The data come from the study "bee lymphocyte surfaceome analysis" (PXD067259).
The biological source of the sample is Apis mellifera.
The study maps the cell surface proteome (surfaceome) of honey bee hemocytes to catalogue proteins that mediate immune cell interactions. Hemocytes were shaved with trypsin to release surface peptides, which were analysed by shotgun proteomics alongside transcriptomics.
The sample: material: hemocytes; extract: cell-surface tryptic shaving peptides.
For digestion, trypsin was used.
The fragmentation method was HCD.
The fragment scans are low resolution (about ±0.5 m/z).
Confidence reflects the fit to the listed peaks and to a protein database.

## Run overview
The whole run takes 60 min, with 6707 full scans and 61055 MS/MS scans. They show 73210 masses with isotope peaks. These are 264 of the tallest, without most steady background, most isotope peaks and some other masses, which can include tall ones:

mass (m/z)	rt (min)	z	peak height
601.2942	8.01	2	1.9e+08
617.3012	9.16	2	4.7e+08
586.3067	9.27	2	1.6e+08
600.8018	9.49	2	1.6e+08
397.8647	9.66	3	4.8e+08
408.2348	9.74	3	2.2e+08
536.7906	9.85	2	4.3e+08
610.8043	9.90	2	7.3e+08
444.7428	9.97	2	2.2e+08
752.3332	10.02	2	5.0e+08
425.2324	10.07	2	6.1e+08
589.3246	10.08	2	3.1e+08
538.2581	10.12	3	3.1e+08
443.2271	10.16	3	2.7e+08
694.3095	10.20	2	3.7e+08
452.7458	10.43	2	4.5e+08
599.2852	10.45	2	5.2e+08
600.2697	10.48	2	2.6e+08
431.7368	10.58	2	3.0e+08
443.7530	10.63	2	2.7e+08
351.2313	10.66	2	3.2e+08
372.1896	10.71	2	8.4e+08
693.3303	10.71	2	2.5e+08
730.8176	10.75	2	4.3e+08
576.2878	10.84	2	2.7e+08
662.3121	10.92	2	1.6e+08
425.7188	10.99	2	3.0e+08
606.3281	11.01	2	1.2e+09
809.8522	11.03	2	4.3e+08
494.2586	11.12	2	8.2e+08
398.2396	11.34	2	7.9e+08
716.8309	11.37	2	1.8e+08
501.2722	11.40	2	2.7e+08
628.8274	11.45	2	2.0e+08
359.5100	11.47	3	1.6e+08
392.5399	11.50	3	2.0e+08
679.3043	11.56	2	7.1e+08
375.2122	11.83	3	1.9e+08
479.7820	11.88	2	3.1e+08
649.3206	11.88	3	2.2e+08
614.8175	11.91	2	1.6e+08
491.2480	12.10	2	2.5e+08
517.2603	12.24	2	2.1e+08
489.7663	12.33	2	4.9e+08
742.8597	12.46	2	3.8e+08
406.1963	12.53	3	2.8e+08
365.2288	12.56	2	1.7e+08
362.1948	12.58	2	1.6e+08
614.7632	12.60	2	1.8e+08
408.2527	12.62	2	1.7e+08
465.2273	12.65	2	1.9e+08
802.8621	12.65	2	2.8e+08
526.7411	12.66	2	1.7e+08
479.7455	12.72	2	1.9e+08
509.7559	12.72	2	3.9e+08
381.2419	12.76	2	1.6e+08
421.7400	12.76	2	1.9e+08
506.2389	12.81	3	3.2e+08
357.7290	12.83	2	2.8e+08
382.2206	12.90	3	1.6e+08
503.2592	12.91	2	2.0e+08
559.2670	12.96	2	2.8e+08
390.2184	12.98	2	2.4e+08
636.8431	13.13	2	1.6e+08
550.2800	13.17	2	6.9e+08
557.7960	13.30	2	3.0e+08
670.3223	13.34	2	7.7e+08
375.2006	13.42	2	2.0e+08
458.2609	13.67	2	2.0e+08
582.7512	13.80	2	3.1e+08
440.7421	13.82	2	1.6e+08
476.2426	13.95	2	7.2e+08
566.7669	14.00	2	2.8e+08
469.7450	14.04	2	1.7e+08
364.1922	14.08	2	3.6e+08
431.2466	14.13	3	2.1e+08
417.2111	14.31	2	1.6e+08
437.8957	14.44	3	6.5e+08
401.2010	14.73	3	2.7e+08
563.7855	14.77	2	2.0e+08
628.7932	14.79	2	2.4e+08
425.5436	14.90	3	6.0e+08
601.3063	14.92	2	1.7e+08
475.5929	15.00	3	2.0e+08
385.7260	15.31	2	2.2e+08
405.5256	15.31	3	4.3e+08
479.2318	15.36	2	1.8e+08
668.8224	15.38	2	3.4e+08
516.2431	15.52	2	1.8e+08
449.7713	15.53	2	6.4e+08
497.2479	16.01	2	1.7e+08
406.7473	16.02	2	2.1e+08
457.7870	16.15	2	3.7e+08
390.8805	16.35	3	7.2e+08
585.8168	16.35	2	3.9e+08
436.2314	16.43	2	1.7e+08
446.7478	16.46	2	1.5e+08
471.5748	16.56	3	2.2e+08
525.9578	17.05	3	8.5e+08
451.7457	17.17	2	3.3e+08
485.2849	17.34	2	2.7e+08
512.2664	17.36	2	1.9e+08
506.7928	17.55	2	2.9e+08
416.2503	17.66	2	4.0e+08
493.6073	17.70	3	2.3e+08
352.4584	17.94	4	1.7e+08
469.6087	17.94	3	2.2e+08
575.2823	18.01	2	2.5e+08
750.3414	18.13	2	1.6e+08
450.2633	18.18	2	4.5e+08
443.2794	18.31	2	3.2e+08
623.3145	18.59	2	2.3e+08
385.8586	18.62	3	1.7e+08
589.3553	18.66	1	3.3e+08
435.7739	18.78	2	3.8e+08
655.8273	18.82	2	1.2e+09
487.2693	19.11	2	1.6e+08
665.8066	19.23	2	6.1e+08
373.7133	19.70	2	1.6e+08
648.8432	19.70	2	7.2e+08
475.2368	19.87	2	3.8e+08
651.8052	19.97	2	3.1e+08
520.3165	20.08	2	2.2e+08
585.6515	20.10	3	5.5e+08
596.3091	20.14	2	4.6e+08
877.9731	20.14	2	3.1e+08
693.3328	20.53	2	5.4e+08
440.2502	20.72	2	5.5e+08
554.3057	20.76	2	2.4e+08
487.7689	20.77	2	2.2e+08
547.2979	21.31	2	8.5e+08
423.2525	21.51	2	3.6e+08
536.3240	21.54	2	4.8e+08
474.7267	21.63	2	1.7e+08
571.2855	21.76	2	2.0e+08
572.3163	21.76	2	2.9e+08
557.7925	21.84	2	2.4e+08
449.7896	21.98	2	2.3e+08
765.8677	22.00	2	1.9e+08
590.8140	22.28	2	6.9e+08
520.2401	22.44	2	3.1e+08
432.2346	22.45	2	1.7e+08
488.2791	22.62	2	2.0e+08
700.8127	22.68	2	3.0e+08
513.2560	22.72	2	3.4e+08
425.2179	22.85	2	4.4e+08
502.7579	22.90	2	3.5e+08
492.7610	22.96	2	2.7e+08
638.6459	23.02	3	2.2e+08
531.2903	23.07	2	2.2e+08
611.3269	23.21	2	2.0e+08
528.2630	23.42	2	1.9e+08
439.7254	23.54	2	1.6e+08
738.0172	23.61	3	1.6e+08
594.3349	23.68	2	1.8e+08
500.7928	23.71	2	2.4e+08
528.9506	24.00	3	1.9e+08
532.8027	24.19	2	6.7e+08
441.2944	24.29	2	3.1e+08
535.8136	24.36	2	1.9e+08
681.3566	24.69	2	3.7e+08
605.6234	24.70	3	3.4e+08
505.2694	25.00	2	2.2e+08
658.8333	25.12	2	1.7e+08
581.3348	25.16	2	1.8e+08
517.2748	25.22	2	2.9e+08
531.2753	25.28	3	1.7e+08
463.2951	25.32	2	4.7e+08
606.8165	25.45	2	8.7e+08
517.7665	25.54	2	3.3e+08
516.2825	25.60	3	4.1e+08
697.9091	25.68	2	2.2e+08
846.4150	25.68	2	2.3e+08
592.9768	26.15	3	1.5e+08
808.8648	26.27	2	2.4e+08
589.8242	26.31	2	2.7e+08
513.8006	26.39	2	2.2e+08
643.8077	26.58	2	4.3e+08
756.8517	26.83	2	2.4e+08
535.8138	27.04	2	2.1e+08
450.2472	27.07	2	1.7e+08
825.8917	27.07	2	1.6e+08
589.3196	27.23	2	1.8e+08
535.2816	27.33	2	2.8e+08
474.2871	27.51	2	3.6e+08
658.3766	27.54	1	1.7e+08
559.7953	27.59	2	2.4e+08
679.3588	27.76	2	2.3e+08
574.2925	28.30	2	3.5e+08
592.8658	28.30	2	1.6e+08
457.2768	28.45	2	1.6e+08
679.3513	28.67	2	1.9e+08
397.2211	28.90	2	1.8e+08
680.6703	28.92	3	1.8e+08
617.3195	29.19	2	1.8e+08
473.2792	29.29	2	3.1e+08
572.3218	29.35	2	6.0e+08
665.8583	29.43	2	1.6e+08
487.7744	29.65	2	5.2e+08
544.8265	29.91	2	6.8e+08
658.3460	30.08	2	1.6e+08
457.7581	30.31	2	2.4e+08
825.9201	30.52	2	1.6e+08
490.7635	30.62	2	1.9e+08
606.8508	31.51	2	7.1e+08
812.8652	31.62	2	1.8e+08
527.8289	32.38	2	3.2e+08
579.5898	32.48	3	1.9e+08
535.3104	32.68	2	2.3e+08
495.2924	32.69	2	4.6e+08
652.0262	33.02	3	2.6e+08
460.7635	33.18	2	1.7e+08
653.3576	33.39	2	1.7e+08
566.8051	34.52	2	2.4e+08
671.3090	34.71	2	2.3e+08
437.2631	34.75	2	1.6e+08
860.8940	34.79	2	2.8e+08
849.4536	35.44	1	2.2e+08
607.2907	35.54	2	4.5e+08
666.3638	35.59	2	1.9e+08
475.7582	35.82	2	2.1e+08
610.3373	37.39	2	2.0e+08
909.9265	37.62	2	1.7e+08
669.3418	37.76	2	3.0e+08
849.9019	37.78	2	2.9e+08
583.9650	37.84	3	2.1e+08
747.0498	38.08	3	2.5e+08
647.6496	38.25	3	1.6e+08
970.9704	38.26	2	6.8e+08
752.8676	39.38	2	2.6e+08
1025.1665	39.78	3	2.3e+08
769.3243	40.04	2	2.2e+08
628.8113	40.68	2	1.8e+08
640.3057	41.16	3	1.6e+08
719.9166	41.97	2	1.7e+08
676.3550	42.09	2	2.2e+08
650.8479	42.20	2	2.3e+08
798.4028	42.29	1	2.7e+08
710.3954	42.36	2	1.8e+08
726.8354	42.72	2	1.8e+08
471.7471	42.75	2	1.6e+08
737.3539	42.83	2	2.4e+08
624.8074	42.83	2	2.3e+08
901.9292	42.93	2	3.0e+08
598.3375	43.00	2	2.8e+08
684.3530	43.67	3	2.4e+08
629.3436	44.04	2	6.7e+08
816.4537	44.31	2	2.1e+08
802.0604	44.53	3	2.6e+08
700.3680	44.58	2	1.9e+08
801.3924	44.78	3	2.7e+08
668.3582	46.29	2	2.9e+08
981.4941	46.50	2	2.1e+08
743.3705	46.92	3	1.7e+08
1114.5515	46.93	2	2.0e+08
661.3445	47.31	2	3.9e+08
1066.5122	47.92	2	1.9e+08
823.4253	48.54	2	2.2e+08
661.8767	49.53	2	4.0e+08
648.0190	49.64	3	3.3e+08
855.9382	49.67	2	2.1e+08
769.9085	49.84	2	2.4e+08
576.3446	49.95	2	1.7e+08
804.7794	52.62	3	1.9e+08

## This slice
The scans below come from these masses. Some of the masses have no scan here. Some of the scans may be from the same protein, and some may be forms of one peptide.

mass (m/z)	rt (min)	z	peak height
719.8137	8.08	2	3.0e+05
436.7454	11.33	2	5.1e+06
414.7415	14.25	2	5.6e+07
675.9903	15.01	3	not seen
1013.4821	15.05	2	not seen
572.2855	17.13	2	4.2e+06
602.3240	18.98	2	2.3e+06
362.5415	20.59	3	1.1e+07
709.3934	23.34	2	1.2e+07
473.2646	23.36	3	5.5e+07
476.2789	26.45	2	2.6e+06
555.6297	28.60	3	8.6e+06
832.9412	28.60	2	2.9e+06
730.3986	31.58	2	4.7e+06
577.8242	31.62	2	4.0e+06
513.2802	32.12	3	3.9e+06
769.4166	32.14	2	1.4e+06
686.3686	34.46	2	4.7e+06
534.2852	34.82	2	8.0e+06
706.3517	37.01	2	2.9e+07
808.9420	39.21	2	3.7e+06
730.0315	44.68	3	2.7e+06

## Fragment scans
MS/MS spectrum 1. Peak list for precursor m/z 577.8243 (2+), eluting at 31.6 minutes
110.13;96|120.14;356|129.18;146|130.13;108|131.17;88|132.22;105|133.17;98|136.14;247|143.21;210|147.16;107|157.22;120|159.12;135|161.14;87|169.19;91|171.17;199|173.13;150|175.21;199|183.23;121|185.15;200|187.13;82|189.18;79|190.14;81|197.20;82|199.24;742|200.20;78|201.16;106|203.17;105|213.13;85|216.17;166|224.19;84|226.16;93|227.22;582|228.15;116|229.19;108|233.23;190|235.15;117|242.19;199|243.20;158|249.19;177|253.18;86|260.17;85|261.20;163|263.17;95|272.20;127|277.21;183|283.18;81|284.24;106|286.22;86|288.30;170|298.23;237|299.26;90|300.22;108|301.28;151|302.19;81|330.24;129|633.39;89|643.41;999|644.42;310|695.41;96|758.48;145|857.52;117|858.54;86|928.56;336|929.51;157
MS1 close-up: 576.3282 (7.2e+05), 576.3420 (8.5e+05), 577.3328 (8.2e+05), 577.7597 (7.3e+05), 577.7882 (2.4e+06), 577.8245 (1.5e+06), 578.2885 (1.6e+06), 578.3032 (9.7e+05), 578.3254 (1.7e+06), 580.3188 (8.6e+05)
What each peak is: 643.41 -> y5, 199.24 -> a2, 227.22 -> b2, 928.56 -> y8, 644.42 -> y5 isotope, 298.23 -> b3, 175.21 -> y1, 288.30 -> y2, 929.51 -> y8 isotope, 758.48 -> y6, 157.22 -> y1-H2O, 857.52 -> y7
Proposed sequence: LLAVDPEELR (0.99)

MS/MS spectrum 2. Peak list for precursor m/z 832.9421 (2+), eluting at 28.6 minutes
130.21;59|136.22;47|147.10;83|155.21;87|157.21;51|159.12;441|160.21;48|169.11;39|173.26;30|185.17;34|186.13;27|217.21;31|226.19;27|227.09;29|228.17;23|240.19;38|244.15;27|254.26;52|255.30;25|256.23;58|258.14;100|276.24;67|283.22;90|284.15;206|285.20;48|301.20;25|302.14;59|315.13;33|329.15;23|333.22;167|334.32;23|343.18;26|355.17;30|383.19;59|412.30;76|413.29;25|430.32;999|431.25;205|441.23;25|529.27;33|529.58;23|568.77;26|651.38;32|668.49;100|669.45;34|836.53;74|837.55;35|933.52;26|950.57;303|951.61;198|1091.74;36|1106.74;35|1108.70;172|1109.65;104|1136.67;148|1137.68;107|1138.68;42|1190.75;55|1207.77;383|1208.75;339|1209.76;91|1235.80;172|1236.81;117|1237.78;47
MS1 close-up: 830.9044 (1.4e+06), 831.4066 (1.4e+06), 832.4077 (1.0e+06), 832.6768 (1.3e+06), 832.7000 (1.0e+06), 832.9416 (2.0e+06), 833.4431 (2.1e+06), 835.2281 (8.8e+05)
What each peak is: 430.32 -> y4, 159.12 -> Imm-W, 1207.77 -> a11, 950.57 -> b9, 431.25 -> y4 isotope, 951.61 -> b9 isotope, 1235.80 -> b11, 1108.70 -> a10, 333.22 -> y3, 1136.67 -> b10, 1236.81 -> b11 isotope, 1137.68 -> b10 isotope, 258.14 -> y2-H2O, 668.49 -> b6, 147.10 -> y1, 412.30 -> y4-H2O, 836.53 -> b8, 276.24 -> y2, 383.19 -> b3, 130.21 -> y1-NH3, 254.26 -> b2, 837.55 -> b8 isotope, 669.45 -> b6 isotope, 529.27 -> y5, 651.38 -> b6-NH3, 226.19 -> a2, 933.52 -> b9-NH3
Proposed sequence: RPEIATPANWVPGEK (0.99)

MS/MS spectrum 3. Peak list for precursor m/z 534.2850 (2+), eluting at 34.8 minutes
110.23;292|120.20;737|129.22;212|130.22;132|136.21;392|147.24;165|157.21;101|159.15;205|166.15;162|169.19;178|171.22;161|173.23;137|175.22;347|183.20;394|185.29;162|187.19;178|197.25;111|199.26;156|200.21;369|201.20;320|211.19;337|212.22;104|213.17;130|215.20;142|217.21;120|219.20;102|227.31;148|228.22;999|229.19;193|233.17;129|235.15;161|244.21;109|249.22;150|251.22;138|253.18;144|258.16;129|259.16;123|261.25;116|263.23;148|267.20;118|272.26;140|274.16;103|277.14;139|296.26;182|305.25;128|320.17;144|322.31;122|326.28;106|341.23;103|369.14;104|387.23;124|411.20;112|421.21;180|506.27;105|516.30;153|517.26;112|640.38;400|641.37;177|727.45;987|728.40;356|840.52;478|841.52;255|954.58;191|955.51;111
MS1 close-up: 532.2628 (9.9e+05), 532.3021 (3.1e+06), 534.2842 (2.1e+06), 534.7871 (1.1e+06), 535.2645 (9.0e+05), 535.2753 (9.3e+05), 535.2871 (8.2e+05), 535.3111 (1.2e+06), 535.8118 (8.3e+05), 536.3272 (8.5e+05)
What each peak is: 228.22 -> b2, 727.45 -> y6, 120.20 -> Imm-F, 840.52 -> y7, 640.38 -> y5, 200.21 -> a2, 728.40 -> y6 isotope, 175.22 -> y1, 211.19 -> b2-NH3, 841.52 -> y7 isotope, 954.58 -> y8, 641.37 -> y5 isotope, 305.25 -> y2-NH3, 322.31 -> y2, 955.51 -> y8 isotope, 341.23 -> b3, 157.21 -> y1-H2O
Proposed sequence: LNISGNFFR (0.99)

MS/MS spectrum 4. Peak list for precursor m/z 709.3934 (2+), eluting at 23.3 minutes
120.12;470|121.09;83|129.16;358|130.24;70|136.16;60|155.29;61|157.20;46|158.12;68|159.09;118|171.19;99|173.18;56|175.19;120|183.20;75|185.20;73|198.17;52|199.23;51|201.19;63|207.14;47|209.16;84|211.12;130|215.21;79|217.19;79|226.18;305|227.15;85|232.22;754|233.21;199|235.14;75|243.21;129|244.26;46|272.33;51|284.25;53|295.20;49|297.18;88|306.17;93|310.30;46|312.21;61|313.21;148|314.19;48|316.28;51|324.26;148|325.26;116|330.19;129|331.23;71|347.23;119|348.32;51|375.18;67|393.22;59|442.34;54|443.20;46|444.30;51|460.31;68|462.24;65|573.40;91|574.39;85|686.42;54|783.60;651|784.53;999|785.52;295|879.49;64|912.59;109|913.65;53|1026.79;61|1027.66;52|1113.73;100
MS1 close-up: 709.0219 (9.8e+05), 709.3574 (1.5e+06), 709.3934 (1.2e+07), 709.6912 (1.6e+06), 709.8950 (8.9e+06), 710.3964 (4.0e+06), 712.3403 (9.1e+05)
What each peak is: 232.22 -> y2, 783.60 -> y7, 120.12 -> Imm-F, 330.19 -> y3-NH3, 175.19 -> y1, 347.23 -> y3, 159.09 -> b2, 306.17 -> b3, 573.40 -> y5, 215.21 -> y2-NH3, 460.31 -> y4, 158.12 -> y1-NH3, 375.18 -> b4-H2O, 393.22 -> b4, 686.42 -> y6, 442.34 -> y4-H2O, 157.20 -> y1-H2O
Proposed sequence: TGFSNKPILIDGR (0.99)

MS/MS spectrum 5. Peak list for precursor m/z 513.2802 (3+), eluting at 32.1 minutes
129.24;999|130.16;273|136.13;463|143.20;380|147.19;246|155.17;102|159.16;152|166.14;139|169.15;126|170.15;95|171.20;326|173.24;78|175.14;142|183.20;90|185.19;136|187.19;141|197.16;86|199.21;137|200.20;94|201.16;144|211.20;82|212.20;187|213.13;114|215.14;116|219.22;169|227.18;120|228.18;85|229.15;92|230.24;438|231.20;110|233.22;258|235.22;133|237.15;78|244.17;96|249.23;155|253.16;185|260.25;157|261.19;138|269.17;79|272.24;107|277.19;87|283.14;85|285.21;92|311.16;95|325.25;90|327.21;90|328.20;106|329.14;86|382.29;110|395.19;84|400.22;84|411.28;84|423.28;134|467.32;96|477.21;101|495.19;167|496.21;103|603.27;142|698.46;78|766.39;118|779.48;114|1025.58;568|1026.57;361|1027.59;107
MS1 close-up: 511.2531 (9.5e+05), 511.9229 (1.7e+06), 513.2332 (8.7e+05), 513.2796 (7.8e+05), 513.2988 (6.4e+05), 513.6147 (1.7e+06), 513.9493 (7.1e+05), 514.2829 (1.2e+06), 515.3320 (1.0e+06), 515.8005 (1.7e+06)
What each peak is: 129.24 -> y1-H2O, 1025.58 -> y8, 136.13 -> Imm-Y, 143.20 -> a2, 1026.57 -> y8 isotope, 171.20 -> b2, 147.19 -> y1, 212.20 -> y3^2+, 260.25 -> y2, 423.28 -> y3, 698.46 -> y5
Proposed sequence: LGITKPDDFQYLK (0.99)

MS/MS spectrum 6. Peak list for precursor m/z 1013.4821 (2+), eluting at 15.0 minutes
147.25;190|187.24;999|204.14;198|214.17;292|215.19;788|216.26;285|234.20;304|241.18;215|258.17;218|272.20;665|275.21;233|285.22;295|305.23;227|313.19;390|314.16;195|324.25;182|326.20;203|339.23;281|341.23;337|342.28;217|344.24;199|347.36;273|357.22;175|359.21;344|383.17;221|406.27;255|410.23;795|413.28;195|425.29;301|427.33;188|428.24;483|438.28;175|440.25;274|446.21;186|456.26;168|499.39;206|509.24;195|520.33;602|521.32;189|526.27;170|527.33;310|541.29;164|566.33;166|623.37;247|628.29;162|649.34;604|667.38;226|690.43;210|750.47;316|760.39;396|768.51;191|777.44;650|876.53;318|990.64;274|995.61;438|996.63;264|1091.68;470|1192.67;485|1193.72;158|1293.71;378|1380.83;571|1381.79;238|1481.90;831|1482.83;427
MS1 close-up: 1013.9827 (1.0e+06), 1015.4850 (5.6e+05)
What each peak is: 187.24 -> a2, 1481.90 -> y14, 215.19 -> b2, 272.20 -> b3, 777.44 -> y7, 649.34 -> y6, 520.33 -> y5, 1380.83 -> y13, 1192.67 -> y11, 428.24 -> b5-H2O, 1091.68 -> y10, 1482.83 -> y14 isotope, 760.39 -> y7-NH3, 1293.71 -> y12, 359.21 -> b4, 341.23 -> b4-H2O, 876.53 -> y8, 527.33 -> b6-H2O, 234.20 -> y2, 990.64 -> y9, 406.27 -> y4, 1381.79 -> y13 isotope, 305.23 -> y3, 147.25 -> y1, 521.32 -> y5 isotope, 446.21 -> b5, 628.29 -> b7-H2O, 1193.72 -> y11 isotope
Proposed sequence: DVGSSVTSTTTNVQENTASK (0.99)

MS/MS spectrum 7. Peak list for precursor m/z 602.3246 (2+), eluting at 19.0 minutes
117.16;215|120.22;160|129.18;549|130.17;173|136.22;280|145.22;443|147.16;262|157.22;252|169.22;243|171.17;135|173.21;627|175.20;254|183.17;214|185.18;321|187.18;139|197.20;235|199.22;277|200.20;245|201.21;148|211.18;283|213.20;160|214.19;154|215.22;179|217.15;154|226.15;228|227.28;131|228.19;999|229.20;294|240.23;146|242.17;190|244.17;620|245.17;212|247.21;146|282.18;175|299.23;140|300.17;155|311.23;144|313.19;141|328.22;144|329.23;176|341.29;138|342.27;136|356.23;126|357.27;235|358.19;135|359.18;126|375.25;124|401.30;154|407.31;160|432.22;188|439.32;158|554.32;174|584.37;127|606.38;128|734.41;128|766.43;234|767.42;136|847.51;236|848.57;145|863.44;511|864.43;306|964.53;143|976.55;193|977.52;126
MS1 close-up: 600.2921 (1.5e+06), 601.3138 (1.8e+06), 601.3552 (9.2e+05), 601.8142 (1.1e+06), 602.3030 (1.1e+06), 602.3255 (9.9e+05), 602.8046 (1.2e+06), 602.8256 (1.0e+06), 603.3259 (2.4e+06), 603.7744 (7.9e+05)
What each peak is: 173.21 -> b2, 244.17 -> b3, 129.18 -> y1-H2O, 145.22 -> a2, 147.16 -> y1, 847.51 -> y7, 357.27 -> b4, 226.15 -> b3-H2O, 329.23 -> a4, 407.31 -> y3, 848.57 -> y7 isotope, 734.41 -> y6, 606.38 -> y5
Proposed sequence: TAAILQAQMEK (0.95)

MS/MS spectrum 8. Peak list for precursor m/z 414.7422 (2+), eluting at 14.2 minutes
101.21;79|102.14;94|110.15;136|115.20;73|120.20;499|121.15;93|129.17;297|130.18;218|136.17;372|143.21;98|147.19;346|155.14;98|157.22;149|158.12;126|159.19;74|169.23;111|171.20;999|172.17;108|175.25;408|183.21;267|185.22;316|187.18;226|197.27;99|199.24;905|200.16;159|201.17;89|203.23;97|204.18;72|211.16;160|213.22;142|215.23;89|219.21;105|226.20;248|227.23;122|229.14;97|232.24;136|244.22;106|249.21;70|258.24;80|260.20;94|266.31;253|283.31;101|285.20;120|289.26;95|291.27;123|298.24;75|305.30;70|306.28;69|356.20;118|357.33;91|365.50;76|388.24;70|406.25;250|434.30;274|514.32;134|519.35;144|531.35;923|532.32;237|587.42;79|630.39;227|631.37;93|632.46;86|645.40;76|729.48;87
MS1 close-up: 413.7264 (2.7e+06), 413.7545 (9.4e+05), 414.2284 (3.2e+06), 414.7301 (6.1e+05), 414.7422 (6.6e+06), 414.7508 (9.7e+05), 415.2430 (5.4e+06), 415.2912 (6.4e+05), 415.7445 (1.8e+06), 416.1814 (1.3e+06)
What each peak is: 171.20 -> a2, 531.35 -> y5, 199.24 -> b2, 175.25 -> y1, 434.30 -> y4, 266.31 -> y5^2+, 532.32 -> y5 isotope, 630.39 -> y6, 157.22 -> y1-H2O, 514.32 -> y5-NH3, 631.37 -> y6 isotope, 729.48 -> y7, 365.50 -> y7^2+, 298.24 -> b3
Proposed sequence: VVVPGAMR (0.99)

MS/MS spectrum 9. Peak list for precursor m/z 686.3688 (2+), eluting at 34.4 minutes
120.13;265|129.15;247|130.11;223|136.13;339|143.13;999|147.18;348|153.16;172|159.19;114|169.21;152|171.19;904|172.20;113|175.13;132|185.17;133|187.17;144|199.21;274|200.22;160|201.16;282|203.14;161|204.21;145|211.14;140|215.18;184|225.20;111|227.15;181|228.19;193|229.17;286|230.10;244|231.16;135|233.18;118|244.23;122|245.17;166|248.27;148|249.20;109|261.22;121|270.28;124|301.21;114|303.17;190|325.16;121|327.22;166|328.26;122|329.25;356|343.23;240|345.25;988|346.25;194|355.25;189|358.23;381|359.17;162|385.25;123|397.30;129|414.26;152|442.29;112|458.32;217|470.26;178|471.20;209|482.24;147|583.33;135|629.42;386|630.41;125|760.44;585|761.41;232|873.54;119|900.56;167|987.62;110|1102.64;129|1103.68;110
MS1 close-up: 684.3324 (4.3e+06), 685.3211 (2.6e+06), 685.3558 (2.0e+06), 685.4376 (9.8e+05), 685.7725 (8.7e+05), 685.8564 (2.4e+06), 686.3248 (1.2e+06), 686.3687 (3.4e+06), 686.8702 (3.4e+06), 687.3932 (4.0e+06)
What each peak is: 143.13 -> a2, 345.25 -> y3, 171.19 -> b2, 760.44 -> y7, 629.42 -> y6, 147.18 -> y1, 129.15 -> y1-H2O, 761.41 -> y7 isotope, 458.32 -> y4, 153.16 -> b2-H2O, 327.22 -> y3-H2O, 248.27 -> y2, 482.24 -> b5-NH3, 1102.64 -> y10, 630.41 -> y6 isotope, 270.28 -> b3, 385.25 -> b4, 873.54 -> y8, 1103.68 -> y10 isotope, 987.62 -> y9
Proposed sequence: AVVDNIMGNLPTK (0.99)

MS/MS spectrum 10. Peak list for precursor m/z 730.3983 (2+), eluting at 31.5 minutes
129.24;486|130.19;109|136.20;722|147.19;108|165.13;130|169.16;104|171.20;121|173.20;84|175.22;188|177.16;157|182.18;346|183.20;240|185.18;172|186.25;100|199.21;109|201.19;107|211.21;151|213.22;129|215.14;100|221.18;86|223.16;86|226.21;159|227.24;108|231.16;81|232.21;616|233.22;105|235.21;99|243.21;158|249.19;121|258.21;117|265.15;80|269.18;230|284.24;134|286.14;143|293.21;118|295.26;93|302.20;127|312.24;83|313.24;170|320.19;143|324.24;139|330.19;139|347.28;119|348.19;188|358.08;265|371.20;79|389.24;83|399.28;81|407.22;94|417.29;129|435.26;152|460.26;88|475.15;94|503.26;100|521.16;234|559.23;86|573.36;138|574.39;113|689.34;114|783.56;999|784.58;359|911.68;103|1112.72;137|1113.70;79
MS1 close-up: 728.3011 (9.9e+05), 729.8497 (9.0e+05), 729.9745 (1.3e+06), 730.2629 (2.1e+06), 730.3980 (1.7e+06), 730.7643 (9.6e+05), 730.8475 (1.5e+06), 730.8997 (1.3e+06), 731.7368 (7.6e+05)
Relative to scan 4, the neutral mass is about 42.01 Da heavier. Shared peaks include scan 4's y1, y2, y3, y4, y5 and y7. Shifted by that mass: that scan's b2 to 201.19, b3 to 348.19, b4 to 435.26.
What each peak is: 783.56 -> y7, 232.21 -> y2, 784.58 -> y7 isotope, 348.19 -> b3, 175.22 -> y1, 435.26 -> b4, 320.19 -> a3, 330.19 -> b3-H2O or y3-NH3, 573.36 -> y5, 1112.72 -> y10, 417.29 -> b4-H2O, 347.28 -> y3, 201.19 -> b2, 911.68 -> y8, 215.14 -> y2-NH3, 407.22 -> a4, 460.26 -> y4, 173.20 -> a2, 1113.70 -> b10
Proposed sequence: (ac)-TGFSNKPILIDGR (0.99)

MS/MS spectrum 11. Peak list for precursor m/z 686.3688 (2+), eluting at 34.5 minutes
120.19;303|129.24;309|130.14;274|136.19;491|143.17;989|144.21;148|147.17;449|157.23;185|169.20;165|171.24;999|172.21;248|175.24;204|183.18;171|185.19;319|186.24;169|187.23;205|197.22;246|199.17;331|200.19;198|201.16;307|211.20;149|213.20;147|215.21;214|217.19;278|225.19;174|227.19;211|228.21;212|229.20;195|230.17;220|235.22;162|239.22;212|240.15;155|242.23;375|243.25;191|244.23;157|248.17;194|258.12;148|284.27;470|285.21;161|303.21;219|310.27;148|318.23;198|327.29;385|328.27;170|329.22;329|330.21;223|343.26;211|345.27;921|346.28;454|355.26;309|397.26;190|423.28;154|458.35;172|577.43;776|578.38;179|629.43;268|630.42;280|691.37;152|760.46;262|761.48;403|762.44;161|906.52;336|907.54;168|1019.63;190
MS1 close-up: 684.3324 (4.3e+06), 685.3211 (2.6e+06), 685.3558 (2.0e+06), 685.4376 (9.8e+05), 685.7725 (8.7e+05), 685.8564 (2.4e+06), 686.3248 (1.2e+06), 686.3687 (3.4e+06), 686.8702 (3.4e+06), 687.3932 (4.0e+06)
The same precursor as scan 9 and at about the same time. Shared peaks include that scan's b2, y1, y2, y3, y4, y6 and y7.
What each peak is: 171.24 -> b2, 143.17 -> a2, 345.27 -> y3, 147.17 -> y1, 327.29 -> y3-H2O, 242.23 -> a3, 129.24 -> y1-H2O, 629.43 -> y6, 760.46 -> y7, 230.17 -> y2-H2O, 248.17 -> y2, 458.35 -> y4
Proposed sequence: AVVDNIMGNLPTK (0.99)

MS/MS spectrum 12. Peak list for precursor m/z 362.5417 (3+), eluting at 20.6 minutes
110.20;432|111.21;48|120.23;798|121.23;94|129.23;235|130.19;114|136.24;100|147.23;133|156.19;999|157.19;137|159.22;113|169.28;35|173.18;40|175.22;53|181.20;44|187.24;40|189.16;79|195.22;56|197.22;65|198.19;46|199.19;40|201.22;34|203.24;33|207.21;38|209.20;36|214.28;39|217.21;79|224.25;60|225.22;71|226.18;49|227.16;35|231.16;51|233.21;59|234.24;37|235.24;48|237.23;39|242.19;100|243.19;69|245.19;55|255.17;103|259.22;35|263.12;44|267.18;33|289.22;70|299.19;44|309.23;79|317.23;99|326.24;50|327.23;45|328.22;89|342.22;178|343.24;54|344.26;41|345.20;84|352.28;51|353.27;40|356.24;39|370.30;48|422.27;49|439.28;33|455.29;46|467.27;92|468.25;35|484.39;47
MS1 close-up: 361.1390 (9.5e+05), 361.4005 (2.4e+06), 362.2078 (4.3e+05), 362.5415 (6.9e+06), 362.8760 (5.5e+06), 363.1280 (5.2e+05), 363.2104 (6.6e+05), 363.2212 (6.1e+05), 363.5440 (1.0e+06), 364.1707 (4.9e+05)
What each peak is: -
Proposed sequence: no peptide assigned

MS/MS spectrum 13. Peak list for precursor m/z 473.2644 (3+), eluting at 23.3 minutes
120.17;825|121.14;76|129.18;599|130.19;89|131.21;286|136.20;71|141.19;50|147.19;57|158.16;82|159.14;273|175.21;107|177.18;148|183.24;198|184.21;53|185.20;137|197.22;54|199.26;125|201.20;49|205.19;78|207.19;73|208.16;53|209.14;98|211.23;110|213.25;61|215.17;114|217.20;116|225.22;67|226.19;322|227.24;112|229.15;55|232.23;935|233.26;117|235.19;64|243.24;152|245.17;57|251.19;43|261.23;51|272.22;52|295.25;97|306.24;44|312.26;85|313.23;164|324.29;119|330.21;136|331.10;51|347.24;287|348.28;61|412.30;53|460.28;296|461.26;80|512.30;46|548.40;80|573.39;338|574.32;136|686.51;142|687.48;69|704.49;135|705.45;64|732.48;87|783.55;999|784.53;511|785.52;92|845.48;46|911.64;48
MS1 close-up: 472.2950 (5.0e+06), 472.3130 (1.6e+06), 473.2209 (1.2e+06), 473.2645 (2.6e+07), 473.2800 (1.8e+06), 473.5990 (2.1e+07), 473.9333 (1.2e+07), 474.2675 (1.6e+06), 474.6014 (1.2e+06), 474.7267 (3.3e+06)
The same neutral mass as scan 4, at another charge and at about the same time. The peaks in common include that scan's b3, y1, y2, y3, y4, y5, y6 and y7.
What each peak is: 783.55 -> y7, 232.23 -> y2, 120.17 -> Imm-F, 784.53 -> y7 isotope, 573.39 -> y5, 460.28 -> y4, 347.24 -> y3, 131.21 -> a2, 159.14 -> b2, 686.51 -> y6, 330.21 -> y3-NH3, 574.32 -> y5 isotope, 215.17 -> y2-NH3, 175.21 -> y1, 732.48 -> b7, 158.16 -> y1-NH3, 461.26 -> y4 isotope, 687.48 -> y6 isotope, 141.19 -> b2-H2O, 911.64 -> y8, 845.48 -> b8, 306.24 -> b3
Proposed sequence: TGFSNKPILIDGR (0.99)

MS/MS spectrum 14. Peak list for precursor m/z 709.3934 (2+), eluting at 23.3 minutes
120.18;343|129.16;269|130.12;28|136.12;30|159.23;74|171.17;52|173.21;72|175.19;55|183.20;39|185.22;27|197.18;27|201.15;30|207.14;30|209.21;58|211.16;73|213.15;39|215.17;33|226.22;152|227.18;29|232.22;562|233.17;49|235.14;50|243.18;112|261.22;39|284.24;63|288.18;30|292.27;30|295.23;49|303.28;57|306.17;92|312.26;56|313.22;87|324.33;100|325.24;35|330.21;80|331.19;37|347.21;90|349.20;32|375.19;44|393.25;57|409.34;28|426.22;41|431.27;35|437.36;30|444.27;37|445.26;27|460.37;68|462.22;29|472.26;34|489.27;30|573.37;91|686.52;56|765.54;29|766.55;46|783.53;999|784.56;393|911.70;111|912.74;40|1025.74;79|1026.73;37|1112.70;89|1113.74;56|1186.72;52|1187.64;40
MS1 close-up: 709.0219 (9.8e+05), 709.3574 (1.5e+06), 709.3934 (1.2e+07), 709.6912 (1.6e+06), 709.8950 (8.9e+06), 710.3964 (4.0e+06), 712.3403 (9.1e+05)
Same precursor as scan 4 and at about the same time. Shared peaks include scan 4's b4, y1, y2, y3, y4, y5, y6 and y7.
What each peak is: 783.53 -> y7, 232.22 -> y2, 784.56 -> y7 isotope, 120.18 -> Imm-F, 911.70 -> y8, 306.17 -> b3, 573.37 -> y5, 347.21 -> y3, 1112.70 -> y10, 330.21 -> y3-NH3, 1025.74 -> y9, 159.23 -> b2, 460.37 -> y4, 393.25 -> b4, 1113.74 -> y10 isotope, 686.52 -> y6, 175.19 -> y1, 1186.72 -> b11, 766.55 -> y7-NH3, 375.19 -> b4-H2O, 912.74 -> y8 isotope, 1187.64 -> b11 isotope, 1026.73 -> y9 isotope, 215.17 -> y2-NH3, 489.27 -> b5-H2O, 288.18 -> b3-H2O, 765.54 -> y7-H2O
Proposed sequence: TGFSNKPILIDGR (0.99)

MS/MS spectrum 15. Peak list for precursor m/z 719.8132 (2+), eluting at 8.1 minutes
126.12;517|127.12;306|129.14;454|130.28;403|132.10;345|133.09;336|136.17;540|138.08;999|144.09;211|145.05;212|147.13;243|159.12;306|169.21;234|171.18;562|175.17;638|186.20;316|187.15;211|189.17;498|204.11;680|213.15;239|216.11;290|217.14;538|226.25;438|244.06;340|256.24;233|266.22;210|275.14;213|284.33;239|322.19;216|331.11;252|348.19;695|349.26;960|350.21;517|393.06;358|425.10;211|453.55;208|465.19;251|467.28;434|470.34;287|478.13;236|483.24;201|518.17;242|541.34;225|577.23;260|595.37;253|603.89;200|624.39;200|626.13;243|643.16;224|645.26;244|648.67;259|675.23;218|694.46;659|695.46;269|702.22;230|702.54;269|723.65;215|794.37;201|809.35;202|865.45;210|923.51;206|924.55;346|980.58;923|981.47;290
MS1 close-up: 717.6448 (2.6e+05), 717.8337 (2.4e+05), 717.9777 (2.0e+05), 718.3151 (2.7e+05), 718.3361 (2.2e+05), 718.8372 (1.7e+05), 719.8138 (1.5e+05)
What each peak is: 980.58 -> y8, 694.46 -> y5, 175.17 -> y1, 136.17 -> Imm-Y, 217.14 -> b2, 189.17 -> a2, 467.28 -> y3, 981.47 -> y8 isotope, 695.46 -> y5 isotope, 595.37 -> y4, 331.11 -> b3, 923.51 -> y7, 809.35 -> y6
Proposed sequence: SENQGNDVQYER (0.99)

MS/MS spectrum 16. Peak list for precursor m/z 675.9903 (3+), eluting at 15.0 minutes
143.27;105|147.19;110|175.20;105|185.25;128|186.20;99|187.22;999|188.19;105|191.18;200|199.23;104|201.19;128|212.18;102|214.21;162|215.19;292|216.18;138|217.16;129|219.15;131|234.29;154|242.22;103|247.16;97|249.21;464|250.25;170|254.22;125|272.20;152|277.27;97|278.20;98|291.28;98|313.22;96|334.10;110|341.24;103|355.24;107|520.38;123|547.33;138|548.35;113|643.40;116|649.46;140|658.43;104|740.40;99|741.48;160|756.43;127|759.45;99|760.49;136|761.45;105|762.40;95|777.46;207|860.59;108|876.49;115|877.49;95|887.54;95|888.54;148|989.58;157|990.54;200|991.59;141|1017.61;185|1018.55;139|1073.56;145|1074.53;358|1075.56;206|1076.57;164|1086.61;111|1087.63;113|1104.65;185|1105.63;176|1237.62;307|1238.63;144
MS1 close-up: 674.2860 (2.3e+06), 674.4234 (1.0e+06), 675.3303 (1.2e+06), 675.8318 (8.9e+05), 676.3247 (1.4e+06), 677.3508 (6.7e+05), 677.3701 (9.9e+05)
The same neutral mass as scan 6, at another charge and at about the same time. Recurring here: scan 6's b3, y1, y2, y5, y6, y7, y8 and y9.
What each peak is: 187.22 -> a2, 1074.53 -> y10-NH3, 215.19 -> b2, 777.46 -> y7, 1075.56 -> y10-NH3 isotope, 990.54 -> y9, 741.48 -> y14^2+, 234.29 -> y2, 272.20 -> b3, 991.59 -> y9 isotope, 649.46 -> y6, 254.22 -> b3-H2O, 520.38 -> y5, 876.49 -> y8, 147.19 -> y1, 341.24 -> b4-H2O, 759.45 -> y7-H2O
Proposed sequence: DVGSSVTSTTTNVQENTASK (0.99)

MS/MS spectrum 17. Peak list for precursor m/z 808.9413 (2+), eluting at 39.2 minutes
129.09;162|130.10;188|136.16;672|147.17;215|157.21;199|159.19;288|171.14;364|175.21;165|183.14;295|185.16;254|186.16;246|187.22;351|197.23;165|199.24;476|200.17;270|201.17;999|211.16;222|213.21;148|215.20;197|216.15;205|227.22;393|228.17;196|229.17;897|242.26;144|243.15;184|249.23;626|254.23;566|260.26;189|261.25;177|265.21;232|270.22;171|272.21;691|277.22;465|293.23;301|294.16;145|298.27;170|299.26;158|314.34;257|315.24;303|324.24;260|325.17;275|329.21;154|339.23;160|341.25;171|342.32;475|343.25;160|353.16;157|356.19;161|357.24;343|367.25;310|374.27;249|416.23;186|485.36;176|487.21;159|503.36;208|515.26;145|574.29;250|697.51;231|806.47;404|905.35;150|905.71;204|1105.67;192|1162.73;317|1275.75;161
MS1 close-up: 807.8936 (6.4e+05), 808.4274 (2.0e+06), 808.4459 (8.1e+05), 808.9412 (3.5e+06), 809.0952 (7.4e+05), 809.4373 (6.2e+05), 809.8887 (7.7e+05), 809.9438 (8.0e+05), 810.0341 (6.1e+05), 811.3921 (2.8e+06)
What each peak is: 201.17 -> a2, 229.17 -> b2, 342.32 -> b3, 806.47 -> y7, 1162.73 -> y11, 324.24 -> b3-H2O, 314.34 -> a3, 374.27 -> y3, 211.16 -> b2-H2O, 147.17 -> y1, 503.36 -> y4, 905.71 -> y8, 1105.67 -> y10, 260.26 -> y2, 130.10 -> y1-NH3, 243.15 -> y2-NH3, 485.36 -> y4-H2O, 129.09 -> y1-H2O, 356.19 -> y3-H2O, 1275.75 -> y12, 242.26 -> y2-H2O
Proposed sequence: EVLLGSIVSTDENIK (0.99)

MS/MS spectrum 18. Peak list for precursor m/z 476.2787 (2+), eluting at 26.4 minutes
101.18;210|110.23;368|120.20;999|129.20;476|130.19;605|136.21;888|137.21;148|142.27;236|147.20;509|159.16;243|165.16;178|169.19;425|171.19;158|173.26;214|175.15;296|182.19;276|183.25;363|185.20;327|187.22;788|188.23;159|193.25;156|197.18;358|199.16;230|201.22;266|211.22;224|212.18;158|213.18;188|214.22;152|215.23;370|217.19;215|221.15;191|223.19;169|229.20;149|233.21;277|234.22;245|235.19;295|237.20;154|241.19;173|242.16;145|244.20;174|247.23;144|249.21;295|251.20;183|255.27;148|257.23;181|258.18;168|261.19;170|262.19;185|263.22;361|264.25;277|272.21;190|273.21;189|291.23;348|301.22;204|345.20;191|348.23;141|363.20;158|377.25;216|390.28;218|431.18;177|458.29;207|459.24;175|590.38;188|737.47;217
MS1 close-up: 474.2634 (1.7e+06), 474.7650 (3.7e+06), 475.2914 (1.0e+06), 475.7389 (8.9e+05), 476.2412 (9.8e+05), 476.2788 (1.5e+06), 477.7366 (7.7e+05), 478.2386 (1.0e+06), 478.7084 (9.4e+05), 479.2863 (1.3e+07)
What each peak is: 120.20 -> Imm-F, 187.22 -> a2, 147.20 -> y1, 129.20 -> y1-H2O, 215.23 -> b2, 197.18 -> b2-H2O, 291.23 -> y3, 390.28 -> y4, 737.47 -> y7, 217.19 -> y2-NH3, 590.38 -> y6
Proposed sequence: LTFISVGSK (0.95)

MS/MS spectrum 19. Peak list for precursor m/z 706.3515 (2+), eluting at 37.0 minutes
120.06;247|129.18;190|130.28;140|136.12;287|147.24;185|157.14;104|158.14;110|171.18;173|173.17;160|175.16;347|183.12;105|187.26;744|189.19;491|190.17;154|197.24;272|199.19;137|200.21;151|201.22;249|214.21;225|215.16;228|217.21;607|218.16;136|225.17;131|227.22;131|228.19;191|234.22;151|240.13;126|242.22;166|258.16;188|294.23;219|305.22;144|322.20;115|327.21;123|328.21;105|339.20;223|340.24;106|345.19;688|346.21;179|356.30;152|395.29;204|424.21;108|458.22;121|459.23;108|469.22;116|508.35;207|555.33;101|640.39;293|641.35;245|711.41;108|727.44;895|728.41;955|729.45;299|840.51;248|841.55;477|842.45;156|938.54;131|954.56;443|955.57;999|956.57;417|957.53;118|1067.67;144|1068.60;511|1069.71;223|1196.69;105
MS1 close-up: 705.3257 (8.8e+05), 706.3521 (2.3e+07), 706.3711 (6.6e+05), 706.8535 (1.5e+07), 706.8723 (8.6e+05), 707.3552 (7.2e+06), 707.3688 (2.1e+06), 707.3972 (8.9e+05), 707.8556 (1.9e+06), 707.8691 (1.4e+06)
Compared with scan 3, this peptide measures about 344.13 Da heavier. Recurring here: that scan's y1, y2, y5, y6, y7 and y8.
What each peak is: 727.44 -> y6, 345.19 -> b3, 217.21 -> b2, 189.19 -> a2, 954.56 -> y8, 175.16 -> y1, 640.39 -> y5, 840.51 -> y7, 120.06 -> Imm-F, 1067.67 -> y9, 305.22 -> y2-NH3, 199.19 -> b2-H2O, 327.21 -> b3-H2O, 458.22 -> b4, 469.22 -> y3, 322.20 -> y2, 158.14 -> y1-NH3, 157.14 -> y1-H2O, 555.33 -> b5-NH3
Proposed sequence: SEQLNISGNFFR (0.99)

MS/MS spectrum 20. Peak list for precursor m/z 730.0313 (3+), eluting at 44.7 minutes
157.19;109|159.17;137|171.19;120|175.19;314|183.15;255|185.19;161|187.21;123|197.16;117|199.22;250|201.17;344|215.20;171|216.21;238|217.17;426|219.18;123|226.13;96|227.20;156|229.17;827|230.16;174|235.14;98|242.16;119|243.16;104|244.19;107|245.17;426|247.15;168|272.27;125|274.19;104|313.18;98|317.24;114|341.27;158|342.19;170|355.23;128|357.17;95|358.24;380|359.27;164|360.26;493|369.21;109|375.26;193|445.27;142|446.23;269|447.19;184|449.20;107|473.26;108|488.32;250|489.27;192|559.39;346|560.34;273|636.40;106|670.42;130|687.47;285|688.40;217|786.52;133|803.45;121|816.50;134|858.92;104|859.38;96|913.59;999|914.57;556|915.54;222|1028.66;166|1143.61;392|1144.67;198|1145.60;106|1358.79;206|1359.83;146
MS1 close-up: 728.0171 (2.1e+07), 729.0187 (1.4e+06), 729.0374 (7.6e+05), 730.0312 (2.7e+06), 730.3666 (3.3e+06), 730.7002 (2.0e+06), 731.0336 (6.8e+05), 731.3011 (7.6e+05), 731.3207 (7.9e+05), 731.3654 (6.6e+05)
What each peak is: 913.59 -> y8, 229.17 -> b2, 914.57 -> y8 isotope, 360.26 -> b3, 1143.61 -> y10, 358.24 -> y3-NH3, 559.39 -> y5, 201.17 -> a2, 175.19 -> y1, 687.47 -> y6, 488.32 -> y4, 1358.79 -> y12, 1144.67 -> y10 isotope, 375.26 -> y3, 342.19 -> b3-H2O, 1028.66 -> y9, 1359.83 -> y12 isotope, 445.27 -> a4, 816.50 -> y7, 670.42 -> y6-NH3, 157.19 -> y1-H2O, 473.26 -> b4, 636.40 -> y11^2+, 274.19 -> y2, 858.92 -> y15^2+
Proposed sequence: LDMIDEISKDDPEQALTVR (0.99)

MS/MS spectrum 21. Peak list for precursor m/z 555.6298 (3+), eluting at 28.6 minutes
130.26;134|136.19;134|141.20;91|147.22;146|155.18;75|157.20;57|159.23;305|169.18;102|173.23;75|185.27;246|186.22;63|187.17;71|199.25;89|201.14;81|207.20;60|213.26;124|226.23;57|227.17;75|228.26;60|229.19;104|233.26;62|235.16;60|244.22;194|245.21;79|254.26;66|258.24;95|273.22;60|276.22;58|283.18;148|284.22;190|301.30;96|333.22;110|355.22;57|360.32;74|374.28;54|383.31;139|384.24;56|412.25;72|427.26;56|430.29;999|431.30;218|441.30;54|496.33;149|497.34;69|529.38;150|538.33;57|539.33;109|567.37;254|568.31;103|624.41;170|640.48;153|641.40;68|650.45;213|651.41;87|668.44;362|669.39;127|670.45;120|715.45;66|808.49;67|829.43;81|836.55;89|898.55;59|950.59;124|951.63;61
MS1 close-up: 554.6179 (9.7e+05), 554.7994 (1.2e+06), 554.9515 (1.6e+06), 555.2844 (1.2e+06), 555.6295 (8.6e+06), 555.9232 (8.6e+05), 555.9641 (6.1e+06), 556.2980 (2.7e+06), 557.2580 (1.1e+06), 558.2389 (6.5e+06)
The same neutral mass as scan 2, in a different charge state and at about the same time. The peaks in common include that scan's b6, b8, b9, y1, y2, y3, y4 and y5.
What each peak is: 430.29 -> y4, 668.44 -> b6, 159.23 -> Imm-W, 567.37 -> b5, 431.30 -> y4 isotope, 650.45 -> b6-H2O, 284.22 -> b5^2+, 640.48 -> a6, 529.38 -> y5, 496.33 -> b4, 147.22 -> y1, 383.31 -> b3 or b7^2+, 669.39 -> b6 isotope, 950.59 -> b9, 333.22 -> y3, 568.31 -> b5 isotope, 258.24 -> y2-H2O, 836.55 -> b8, 829.43 -> y7, 412.25 -> y4-H2O, 715.45 -> y6, 254.26 -> b2, 951.63 -> b9 isotope, 276.22 -> y2, 226.23 -> a2, 355.22 -> a3, 374.28 -> b7-H2O^2+
Proposed sequence: RPEIATPANWVPGEK (0.99)

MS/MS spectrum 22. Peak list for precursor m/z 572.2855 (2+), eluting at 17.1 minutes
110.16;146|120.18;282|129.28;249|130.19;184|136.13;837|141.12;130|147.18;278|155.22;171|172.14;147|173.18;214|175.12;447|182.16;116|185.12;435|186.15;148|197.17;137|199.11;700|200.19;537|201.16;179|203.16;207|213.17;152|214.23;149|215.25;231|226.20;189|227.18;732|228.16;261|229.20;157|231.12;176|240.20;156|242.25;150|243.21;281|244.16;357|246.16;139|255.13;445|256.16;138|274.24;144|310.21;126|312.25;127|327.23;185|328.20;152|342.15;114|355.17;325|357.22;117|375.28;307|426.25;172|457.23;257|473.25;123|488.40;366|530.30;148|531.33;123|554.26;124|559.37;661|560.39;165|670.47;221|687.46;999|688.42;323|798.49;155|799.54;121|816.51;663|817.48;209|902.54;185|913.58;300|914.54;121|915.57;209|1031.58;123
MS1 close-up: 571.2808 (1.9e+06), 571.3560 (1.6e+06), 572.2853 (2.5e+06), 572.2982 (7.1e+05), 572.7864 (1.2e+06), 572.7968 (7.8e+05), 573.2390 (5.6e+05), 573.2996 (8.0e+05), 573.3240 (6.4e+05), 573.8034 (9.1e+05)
Against scan 20, this peptide measures about 1044.52 Da lighter. Shared peaks include scan 20's y1, y2, y3, y4, y5, y6, y7 and y8.
What each peak is: 687.46 -> y6, 816.51 -> y7, 559.37 -> y5, 175.12 -> y1, 488.40 -> y4, 688.42 -> y6 isotope, 375.28 -> y3, 913.58 -> y8, 457.23 -> b4, 670.47 -> y6-NH3, 817.48 -> y7 isotope, 203.16 -> a2, 231.12 -> b2, 560.39 -> y5 isotope, 798.49 -> y7-H2O, 213.17 -> b2-H2O, 328.20 -> b3, 274.24 -> y2, 310.21 -> b3-H2O, 914.54 -> y8 isotope
Proposed sequence: DDPEQALTVR (0.99)

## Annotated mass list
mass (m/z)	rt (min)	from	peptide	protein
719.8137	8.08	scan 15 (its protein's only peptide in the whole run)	SENQGNDVQYER	Mrjp4 (rests on one peptide)
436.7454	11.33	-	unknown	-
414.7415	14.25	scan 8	VVVPGAMR	Large ribosomal subunit protein uL13 (A0A7M7R9C5)
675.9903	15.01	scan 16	DVGSSVTSTTTNVQENTASK	Zinc finger protein 385B isoform X1 (A0A7M7R4F0)
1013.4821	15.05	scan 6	DVGSSVTSTTTNVQENTASK	Zinc finger protein 385B isoform X1 (A0A7M7R4F0)
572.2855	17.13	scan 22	DDPEQALTVR	1-Cys peroxiredoxin (A0A7M6UVD3)
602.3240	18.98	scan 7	TAAILQAQMEK	Myosin heavy chain 95F isoform X1 (A0A7M7MS99)
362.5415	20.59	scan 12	unknown	-
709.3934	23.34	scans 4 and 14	TGFSNKPILIDGR	Large ribosomal subunit protein uL13 (A0A7M7R9C5)
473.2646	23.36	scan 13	TGFSNKPILIDGR	Large ribosomal subunit protein uL13 (A0A7M7R9C5)
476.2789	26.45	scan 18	LTFISVGSK	Myosin heavy chain 95F isoform X1 (A0A7M7MS99)
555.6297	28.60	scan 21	RPEIATPANWVPGEK	1-Cys peroxiredoxin (A0A7M6UVD3)
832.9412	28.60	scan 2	RPEIATPANWVPGEK	1-Cys peroxiredoxin (A0A7M6UVD3)
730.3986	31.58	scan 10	(ac)-TGFSNKPILIDGR	Large ribosomal subunit protein uL13 (A0A7M7R9C5)
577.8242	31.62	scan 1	LLAVDPEELR	Myosin heavy chain 95F isoform X1 (A0A7M7MS99)
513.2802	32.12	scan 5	LGITKPDDFQYLK	Myosin heavy chain 95F isoform X1 (A0A7M7MS99)
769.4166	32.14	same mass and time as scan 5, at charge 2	LGITKPDDFQYLK	Myosin heavy chain 95F isoform X1 (A0A7M7MS99)
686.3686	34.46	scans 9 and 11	AVVDNIMGNLPTK	Zinc finger protein 385B isoform X1 (A0A7M7R4F0)
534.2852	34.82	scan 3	LNISGNFFR	Large ribosomal subunit protein uL13 (A0A7M7R9C5)
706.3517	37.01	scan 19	SEQLNISGNFFR	Large ribosomal subunit protein uL13 (A0A7M7R9C5)
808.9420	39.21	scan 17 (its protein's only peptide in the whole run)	EVLLGSIVSTDENIK	Protein ELYS isoform X1 (A0A7M7G050) (rests on one peptide)
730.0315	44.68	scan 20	LDMIDEISKDDPEQALTVR	1-Cys peroxiredoxin (A0A7M6UVD3)

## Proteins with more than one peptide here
- Scans 1, 5, 7 and 18: 4 peptides of Myosin heavy chain 95F isoform X1 (LOC409285, A0A7M7MS99). These scans cover residues 279-291, 399-408, 652-660 and 998-1008 of its 1263 residues.
- Scans 2, 20, 21 and 22: 3 peptides of 1-Cys peroxiredoxin (551975, A0A7M6UVD3). These scans cover residues 109-127 and 168-182 of its 220 residues.
- Scans 3, 4, 8, 10, 13, 14 and 19: 4 peptides of Large ribosomal subunit protein uL13 (551418, A0A7M7R9C5). These scans cover residues 2-14, 40-51 and 120-127 of its 204 residues.
- Scans 6, 9, 11 and 16: 2 peptides of Zinc finger protein 385B isoform X1 (410079, A0A7M7R4F0). These scans cover residues 41-53 and 147-166 of its 241 residues.